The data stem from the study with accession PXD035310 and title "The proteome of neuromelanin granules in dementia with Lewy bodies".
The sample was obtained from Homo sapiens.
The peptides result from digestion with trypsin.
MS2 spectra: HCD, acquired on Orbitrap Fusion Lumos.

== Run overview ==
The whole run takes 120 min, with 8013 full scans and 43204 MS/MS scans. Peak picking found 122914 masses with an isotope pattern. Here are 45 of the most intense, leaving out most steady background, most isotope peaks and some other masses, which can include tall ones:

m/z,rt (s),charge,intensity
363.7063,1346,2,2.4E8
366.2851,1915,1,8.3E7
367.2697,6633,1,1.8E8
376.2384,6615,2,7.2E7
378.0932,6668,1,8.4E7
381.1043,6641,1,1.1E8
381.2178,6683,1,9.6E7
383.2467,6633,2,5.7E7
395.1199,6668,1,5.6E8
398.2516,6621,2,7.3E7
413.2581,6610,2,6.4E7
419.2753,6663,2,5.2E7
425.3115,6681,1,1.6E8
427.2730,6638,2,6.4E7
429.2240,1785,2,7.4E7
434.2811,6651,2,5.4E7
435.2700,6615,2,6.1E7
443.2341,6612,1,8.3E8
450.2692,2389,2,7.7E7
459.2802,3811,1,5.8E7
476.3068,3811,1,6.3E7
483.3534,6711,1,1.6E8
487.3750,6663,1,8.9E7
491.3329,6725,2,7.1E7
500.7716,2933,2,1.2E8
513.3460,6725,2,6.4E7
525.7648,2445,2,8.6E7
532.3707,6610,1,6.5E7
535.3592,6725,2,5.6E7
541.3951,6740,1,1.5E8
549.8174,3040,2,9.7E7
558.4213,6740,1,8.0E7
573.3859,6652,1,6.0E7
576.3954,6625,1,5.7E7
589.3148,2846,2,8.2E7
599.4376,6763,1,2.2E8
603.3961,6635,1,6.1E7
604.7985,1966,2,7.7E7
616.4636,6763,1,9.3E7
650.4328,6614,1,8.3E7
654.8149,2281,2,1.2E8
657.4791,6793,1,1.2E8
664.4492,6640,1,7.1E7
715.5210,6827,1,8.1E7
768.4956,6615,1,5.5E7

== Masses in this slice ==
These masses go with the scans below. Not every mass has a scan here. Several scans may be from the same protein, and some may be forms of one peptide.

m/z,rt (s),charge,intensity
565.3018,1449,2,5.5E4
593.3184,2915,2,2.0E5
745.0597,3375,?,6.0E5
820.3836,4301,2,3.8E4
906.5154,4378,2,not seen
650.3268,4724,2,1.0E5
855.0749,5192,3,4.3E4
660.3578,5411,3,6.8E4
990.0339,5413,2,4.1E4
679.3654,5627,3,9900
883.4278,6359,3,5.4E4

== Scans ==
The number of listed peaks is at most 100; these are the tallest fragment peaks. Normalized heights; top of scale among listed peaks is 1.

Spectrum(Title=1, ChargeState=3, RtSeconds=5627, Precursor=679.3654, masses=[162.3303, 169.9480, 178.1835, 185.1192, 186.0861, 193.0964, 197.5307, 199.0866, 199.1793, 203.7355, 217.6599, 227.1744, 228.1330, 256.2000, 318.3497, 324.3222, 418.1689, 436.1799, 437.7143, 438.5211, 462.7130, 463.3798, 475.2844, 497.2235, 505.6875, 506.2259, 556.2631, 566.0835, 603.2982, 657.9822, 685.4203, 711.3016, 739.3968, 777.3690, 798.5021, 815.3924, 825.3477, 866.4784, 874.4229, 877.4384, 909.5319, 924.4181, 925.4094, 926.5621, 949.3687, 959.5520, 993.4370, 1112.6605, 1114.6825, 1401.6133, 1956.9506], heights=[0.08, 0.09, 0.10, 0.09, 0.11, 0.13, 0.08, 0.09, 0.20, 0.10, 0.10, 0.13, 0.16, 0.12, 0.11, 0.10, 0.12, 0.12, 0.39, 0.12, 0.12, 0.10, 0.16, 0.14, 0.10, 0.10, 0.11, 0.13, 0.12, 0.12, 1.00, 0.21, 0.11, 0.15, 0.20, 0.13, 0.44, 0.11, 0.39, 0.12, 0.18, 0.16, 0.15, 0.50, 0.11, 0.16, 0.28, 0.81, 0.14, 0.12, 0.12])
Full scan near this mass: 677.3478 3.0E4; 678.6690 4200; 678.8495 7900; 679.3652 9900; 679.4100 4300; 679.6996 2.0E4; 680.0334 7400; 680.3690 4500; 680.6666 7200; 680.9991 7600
Proposed peptides:
- [Carbamidomethyl]-YGGTFQNVSVQLPITLNK - outside chance, 35%
Source protein: AP-2 complex subunit alpha-2 (AP2A2, O94973), if the peptide is right
Fragment annotation: a1 = 193.0964, VQ internal = 228.1330, b4-H2O = 418.1689, b4 = 436.1799, y4 = 475.2844, y6 = 685.4203, b6 = 711.3016, y7 = 798.5021, b7 = 825.3477, y8-NH3 = 909.5319, b8 = 924.4181, y8 = 926.5621, b9-H2O = 993.4370, y10 = 1112.6605

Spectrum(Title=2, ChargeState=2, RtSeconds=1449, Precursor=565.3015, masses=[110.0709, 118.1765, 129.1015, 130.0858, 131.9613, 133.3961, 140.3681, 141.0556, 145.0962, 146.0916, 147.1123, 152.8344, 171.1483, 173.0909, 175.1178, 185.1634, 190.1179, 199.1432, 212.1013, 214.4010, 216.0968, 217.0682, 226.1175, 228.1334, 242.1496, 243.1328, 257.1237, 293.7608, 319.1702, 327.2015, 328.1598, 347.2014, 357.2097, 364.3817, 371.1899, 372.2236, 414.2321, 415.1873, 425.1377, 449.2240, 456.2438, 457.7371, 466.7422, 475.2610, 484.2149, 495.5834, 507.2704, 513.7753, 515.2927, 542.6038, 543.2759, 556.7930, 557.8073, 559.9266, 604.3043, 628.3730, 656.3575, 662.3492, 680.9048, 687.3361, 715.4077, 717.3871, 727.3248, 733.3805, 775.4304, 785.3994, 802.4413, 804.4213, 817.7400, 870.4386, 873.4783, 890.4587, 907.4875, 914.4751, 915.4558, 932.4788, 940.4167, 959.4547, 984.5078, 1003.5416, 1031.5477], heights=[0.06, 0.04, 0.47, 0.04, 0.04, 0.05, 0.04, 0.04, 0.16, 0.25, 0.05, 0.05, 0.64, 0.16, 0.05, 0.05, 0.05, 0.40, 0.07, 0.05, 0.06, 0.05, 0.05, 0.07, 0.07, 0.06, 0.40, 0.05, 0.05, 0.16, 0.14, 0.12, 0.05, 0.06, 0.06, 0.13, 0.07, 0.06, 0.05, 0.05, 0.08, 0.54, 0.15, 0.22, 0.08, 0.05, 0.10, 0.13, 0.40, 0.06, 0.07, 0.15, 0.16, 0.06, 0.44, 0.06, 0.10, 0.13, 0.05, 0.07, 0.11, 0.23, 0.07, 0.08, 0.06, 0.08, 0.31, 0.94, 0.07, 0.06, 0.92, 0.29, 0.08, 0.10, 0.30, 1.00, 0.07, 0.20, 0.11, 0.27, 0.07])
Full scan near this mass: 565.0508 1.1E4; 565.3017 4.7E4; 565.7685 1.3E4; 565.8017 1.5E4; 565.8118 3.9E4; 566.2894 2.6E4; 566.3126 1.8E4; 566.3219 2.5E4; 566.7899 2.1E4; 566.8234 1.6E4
Proposed peptides:
- [Carbamidomethyl]-AQASSIPVGSR - favoured, 75%
Source protein: Tubulin-folding cofactor B (TBCB, Q99426), if the peptide is right
Fragment annotation: y1 = 175.1178, b2 = 257.1237, y3 = 319.1702, b3 = 328.1598, b4 = 415.1873, b5-H2O = 484.2149, y5 = 515.2927, precursor-NH3++ = 556.7930, y6 = 628.3730, y7 = 715.4077, y8 = 802.4413, y9 = 873.4783, y10-NH3 = 984.5078

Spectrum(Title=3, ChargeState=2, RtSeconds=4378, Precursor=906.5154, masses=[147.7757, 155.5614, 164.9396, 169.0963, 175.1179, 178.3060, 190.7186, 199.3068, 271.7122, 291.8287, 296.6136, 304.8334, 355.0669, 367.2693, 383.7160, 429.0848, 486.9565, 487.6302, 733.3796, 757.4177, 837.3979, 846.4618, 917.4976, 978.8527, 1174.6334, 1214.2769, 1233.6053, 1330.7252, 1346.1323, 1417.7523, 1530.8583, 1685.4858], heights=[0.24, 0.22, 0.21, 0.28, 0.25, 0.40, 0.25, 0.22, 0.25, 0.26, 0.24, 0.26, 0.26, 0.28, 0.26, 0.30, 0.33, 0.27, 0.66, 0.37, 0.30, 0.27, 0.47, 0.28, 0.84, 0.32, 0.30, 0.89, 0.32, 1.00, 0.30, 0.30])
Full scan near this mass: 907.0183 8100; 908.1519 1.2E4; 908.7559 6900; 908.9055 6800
Proposed peptides:
- APIISGVTK[Formyl]AISSPTVSR - probable, 85%
Source protein: Tubulin polymerization-promoting protein (TPPP, O94811)
Fragment annotation: b2 = 169.0963, y1 = 175.1179, y7 = 733.3796, y15-NH3++ = 757.4177, y8 = 846.4618, y9 = 917.4976, y11 = 1174.6334, y13 = 1330.7252, y14 = 1417.7523

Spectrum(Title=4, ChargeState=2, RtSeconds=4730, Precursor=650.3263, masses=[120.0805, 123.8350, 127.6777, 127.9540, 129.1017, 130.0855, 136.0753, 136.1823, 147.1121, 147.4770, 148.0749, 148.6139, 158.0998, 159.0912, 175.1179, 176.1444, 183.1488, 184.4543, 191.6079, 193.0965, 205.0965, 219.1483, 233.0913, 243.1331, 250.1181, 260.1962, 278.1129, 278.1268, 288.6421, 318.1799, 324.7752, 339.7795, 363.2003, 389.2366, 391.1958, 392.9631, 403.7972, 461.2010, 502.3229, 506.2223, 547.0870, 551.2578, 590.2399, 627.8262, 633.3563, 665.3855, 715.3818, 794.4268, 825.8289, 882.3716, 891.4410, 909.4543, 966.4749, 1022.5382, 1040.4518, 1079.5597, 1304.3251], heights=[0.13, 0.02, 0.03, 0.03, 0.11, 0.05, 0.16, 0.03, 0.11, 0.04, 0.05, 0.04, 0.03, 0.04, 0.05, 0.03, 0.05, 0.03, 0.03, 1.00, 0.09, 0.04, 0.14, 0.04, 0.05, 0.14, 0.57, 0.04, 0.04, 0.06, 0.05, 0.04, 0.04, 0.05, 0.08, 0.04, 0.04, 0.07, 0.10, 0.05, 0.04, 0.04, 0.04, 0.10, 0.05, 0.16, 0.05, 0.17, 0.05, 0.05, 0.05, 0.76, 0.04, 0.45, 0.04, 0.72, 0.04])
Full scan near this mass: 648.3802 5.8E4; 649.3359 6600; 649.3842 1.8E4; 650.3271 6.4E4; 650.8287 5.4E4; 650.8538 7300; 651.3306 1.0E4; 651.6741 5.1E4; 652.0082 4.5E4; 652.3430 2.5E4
Proposed peptides:
- [Carbamidomethyl]-YGIDEYLELK - favoured, 80%
Source protein: Succinate-semialdehyde dehydrogenase, mitochondrial (ALDH5A1, P51649), if the peptide is right
Fragment annotation: y1-H2O = 129.1017, y1-NH3 = 130.0855, Y immonium = 136.0753, y1 = 147.1121, a1 = 193.0965, LE internal = 243.1331, a2 = 250.1181, y2 = 260.1962, b2 = 278.1129, a3 = 363.2003, y3 = 389.2366, b3 = 391.1958, y4 = 502.3229, b4 = 506.2223, y5 = 665.3855, y6 = 794.4268, y7-H2O = 891.4410, y7 = 909.4543, y8 = 1022.5382, b8 = 1040.4518, y9 = 1079.5597

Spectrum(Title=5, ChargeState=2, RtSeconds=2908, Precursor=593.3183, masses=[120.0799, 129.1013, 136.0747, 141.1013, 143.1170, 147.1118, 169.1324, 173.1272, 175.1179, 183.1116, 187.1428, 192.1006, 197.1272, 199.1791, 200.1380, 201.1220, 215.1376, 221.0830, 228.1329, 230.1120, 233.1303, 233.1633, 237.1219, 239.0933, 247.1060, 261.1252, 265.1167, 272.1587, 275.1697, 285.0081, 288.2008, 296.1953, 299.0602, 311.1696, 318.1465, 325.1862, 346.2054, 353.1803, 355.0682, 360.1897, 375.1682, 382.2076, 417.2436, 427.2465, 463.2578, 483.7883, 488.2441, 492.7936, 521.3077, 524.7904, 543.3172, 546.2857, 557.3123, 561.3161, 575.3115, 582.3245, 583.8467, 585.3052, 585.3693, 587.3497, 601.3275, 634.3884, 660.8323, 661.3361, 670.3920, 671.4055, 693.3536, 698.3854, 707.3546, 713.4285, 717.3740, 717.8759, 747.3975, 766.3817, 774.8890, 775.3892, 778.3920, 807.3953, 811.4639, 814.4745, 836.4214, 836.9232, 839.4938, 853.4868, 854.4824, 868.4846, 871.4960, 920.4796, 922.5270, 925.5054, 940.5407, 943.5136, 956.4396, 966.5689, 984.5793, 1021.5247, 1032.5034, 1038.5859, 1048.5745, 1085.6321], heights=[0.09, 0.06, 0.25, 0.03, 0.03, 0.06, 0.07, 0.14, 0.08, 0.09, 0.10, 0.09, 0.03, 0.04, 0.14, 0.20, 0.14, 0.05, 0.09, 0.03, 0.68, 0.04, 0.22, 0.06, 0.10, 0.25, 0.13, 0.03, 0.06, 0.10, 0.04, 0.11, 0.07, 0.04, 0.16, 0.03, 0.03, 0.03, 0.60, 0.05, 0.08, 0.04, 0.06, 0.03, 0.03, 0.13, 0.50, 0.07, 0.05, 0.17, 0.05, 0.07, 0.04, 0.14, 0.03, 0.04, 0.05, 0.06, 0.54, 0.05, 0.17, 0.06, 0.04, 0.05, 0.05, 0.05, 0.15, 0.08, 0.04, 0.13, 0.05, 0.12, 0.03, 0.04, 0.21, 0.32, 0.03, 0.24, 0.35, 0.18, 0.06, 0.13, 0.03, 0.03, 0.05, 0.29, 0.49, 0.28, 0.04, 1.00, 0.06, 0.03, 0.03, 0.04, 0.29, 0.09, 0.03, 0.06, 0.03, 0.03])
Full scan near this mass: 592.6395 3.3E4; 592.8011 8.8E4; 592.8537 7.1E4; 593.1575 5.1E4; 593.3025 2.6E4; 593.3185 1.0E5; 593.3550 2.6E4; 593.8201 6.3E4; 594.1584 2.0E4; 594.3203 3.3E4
Proposed peptides:
- M[Oxidation]IGGPILPSER - secure, 99%
Source protein: Alpha-aminoadipic semialdehyde dehydrogenase (ALDH7A1, P49419)
Fragment annotation: y1 = 175.1179, b2-CH4SO = 197.1272, IGG internal = 228.1329, a2 = 233.1303, b2 = 261.1252, b4-CH4SO = 311.1696, b3 = 318.1465, IGGP internal = 325.1862, b4 = 375.1682, y9++ = 463.2578, y4 = 488.2441, b6-CH4SO = 521.3077, a6 = 557.3123, precursor-CH4SO++ = 561.3161, b6 = 585.3052, y5 = 601.3275, b7-CH4SO = 634.3884, a7 = 670.3920, b7 = 698.3854, y7 = 811.4639, y8 = 868.4846, y9 = 925.5054, y10 = 1038.5859
Probable co-eluting peptide: YTLNFEAAQK [z=2] - y1 = 147.1118, b2 = 265.1167, y2 = 275.1697, y3 = 346.2054, y4 = 417.2436, y5 = 546.2857, y6 = 693.3536, y7 = 807.3953, y8 = 920.4796, y9 = 1021.5247

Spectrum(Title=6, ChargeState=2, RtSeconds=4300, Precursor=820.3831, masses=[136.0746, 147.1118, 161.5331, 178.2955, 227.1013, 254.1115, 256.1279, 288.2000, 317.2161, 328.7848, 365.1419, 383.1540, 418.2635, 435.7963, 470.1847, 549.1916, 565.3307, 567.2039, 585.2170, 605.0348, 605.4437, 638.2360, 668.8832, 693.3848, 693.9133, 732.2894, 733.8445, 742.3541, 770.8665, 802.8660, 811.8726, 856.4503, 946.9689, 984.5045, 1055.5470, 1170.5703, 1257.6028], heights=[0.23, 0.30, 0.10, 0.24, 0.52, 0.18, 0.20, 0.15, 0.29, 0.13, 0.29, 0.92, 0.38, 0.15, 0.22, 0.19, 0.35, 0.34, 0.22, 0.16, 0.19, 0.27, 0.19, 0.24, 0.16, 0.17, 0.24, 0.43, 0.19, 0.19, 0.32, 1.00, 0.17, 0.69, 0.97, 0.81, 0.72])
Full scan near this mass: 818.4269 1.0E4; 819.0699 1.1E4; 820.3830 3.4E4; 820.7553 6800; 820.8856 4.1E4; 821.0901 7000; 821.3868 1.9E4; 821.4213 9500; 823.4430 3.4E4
Proposed peptides:
- [Formyl]-AGPESDAQYQFTGIK - probable, 90%
Source protein: ATP synthase F(0) complex subunit k, mitochondrial (ATP5MK, Q96IX5)
Fragment annotation: Y immonium = 136.0746, y1 = 147.1118, PE internal = 227.1013, b3 = 254.1115, y3 = 317.2161, b4-H2O = 365.1419, b4 = 383.1540, y4 = 418.2635, b5 = 470.1847, y5 = 565.3307, b6-H2O = 567.2039, b6 = 585.2170, b7-H2O = 638.2360, y6 = 693.3848, y13-NH3++ = 733.8445, y13++ = 742.3541, y14++ = 770.8665, precursor-NH3++ = 811.8726, y7 = 856.4503, y8 = 984.5045, y9 = 1055.5470, y10 = 1170.5703, y11 = 1257.6028

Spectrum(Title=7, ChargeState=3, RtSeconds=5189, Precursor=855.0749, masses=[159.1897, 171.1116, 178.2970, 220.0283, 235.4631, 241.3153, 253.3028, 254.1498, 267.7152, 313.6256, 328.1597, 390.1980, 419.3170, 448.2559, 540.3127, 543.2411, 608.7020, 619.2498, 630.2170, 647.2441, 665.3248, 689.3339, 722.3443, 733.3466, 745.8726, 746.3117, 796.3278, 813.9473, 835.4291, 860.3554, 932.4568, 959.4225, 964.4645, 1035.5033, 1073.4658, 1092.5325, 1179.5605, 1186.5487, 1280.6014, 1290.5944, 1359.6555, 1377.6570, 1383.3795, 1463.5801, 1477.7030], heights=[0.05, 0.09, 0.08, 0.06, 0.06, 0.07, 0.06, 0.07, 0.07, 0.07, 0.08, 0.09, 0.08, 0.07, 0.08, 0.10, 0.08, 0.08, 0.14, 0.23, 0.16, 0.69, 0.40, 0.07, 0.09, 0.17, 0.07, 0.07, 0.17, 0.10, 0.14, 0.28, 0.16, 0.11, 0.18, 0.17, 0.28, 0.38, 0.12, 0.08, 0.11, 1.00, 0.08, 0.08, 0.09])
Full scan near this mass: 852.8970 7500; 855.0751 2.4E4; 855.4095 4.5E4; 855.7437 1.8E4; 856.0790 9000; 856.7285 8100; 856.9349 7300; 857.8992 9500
Proposed peptides:
- [Carbamidomethyl]-GSDC[Carbamidomethyl]GIVNVNIPTSGAEIGGAFGGEK - uncertain, 40%
- GSD[Carbamidomethyl]C[Carbamidomethyl]GIVNVNIPTSGAEIGGAFGGEK - outside chance, 15%
Same sequence; the site is what is uncertain.
Source protein: Alpha-aminoadipic semialdehyde dehydrogenase (ALDH7A1, P49419), if the peptide is right
Fragment annotation for the leading candidate: GI internal = 171.1116, NVN internal = 328.1597, y4 = 390.1980, PTSGAE internal = 543.2411, a6 = 619.2498, b6 = 647.2441, y7 = 665.3248, y15++ = 689.3339, y8 = 722.3443, y16++ = 745.8726, b7 = 746.3117, y9 = 835.4291, b8 = 860.3554, b9 = 959.4225, y10 = 964.4645, y11 = 1035.5033, b10 = 1073.4658, y12 = 1092.5325, y13 = 1179.5605, b11 = 1186.5487, y14 = 1280.6014, y15-H2O = 1359.6555, y15 = 1377.6570

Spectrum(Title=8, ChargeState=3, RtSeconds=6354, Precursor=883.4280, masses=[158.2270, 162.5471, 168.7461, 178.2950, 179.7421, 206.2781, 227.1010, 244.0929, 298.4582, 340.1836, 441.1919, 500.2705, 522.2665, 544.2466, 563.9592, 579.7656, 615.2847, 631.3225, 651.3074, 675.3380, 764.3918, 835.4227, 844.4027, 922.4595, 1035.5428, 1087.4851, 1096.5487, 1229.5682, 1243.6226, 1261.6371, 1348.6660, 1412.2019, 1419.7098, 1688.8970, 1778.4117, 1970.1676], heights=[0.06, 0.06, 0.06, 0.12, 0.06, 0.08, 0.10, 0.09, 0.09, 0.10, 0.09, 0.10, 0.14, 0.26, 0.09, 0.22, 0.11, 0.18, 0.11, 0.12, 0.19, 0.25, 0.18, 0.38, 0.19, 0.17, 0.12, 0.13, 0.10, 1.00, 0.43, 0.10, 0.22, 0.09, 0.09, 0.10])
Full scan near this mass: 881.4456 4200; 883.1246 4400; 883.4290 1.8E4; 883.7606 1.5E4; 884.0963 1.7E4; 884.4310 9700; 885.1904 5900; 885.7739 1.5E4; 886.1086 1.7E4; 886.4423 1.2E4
Proposed peptides:
- [Carbamidomethyl]-LSLESEGAGEGAAASPELSALEEAFR - outside chance, 35%
Source protein: Tubulin polymerization-promoting protein (TPPP, O94811), if the peptide is right
Fragment annotation: PE internal = 227.1010, GEG internal = 244.0929, PEL internal = 340.1836, b4 = 500.2705, y4 = 522.2665, y11++ = 631.3225, y5 = 651.3074, y6 = 764.3918, y7 = 835.4227, b8 = 844.4027, y8 = 922.4595, y9 = 1035.5428, b11 = 1087.4851, b13 = 1229.5682, y11-H2O = 1243.6226, y11 = 1261.6371, y12 = 1348.6660, y13 = 1419.7098

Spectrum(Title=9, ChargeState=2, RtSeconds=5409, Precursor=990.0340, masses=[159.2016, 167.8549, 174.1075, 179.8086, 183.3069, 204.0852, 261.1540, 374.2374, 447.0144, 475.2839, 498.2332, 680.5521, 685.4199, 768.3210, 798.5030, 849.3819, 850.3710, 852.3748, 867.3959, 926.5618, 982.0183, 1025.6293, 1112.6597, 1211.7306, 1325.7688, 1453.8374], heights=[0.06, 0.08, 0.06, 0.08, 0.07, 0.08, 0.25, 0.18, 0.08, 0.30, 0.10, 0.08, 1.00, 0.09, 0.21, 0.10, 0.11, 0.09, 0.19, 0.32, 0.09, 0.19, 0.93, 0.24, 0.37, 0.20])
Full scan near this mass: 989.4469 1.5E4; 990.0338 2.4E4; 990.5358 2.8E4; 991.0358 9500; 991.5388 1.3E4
Proposed peptides:
- YGGTFQNVSVQLPITLNK - secure, 99%
Source protein: AP-2 complex subunit alpha-2 (AP2A2, O94973)
Fragment annotation: y2 = 261.1540, y3 = 374.2374, y4 = 475.2839, y6 = 685.4199, b7 = 768.3210, y7 = 798.5030, b8-H2O = 849.3819, b8-NH3 = 850.3710, b8 = 867.3959, y8 = 926.5618, y9 = 1025.6293, y10 = 1112.6597, y11 = 1211.7306, y12 = 1325.7688, y13 = 1453.8374

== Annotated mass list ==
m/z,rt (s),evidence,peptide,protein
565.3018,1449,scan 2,[Carbamidomethyl]-AQASSIPVGSR (uncertain),"TBCB, if the peptide is right"
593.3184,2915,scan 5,M[Oxidation]IGGPILPSER,ALDH7A1
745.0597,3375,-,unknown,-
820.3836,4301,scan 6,[Formyl]-AGPESDAQYQFTGIK,ATP5MK
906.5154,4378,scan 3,APIISGVTK[Formyl]AISSPTVSR,TPPP
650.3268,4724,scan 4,[Carbamidomethyl]-YGIDEYLELK (uncertain),"ALDH5A1, if the peptide is right"
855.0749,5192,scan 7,[Carbamidomethyl]-GSDC[Carbamidomethyl]GIVNVNIPTSGAEIGGAFGGEK (only a guess),"ALDH7A1, if the peptide is right"
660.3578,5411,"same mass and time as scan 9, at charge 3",YGGTFQNVSVQLPITLNK,AP2A2
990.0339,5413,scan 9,YGGTFQNVSVQLPITLNK,AP2A2
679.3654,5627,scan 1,[Carbamidomethyl]-YGGTFQNVSVQLPITLNK (only a guess),"AP2A2, if the peptide is right"
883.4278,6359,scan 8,[Carbamidomethyl]-LSLESEGAGEGAAASPELSALEEAFR (only a guess),"TPPP, if the peptide is right"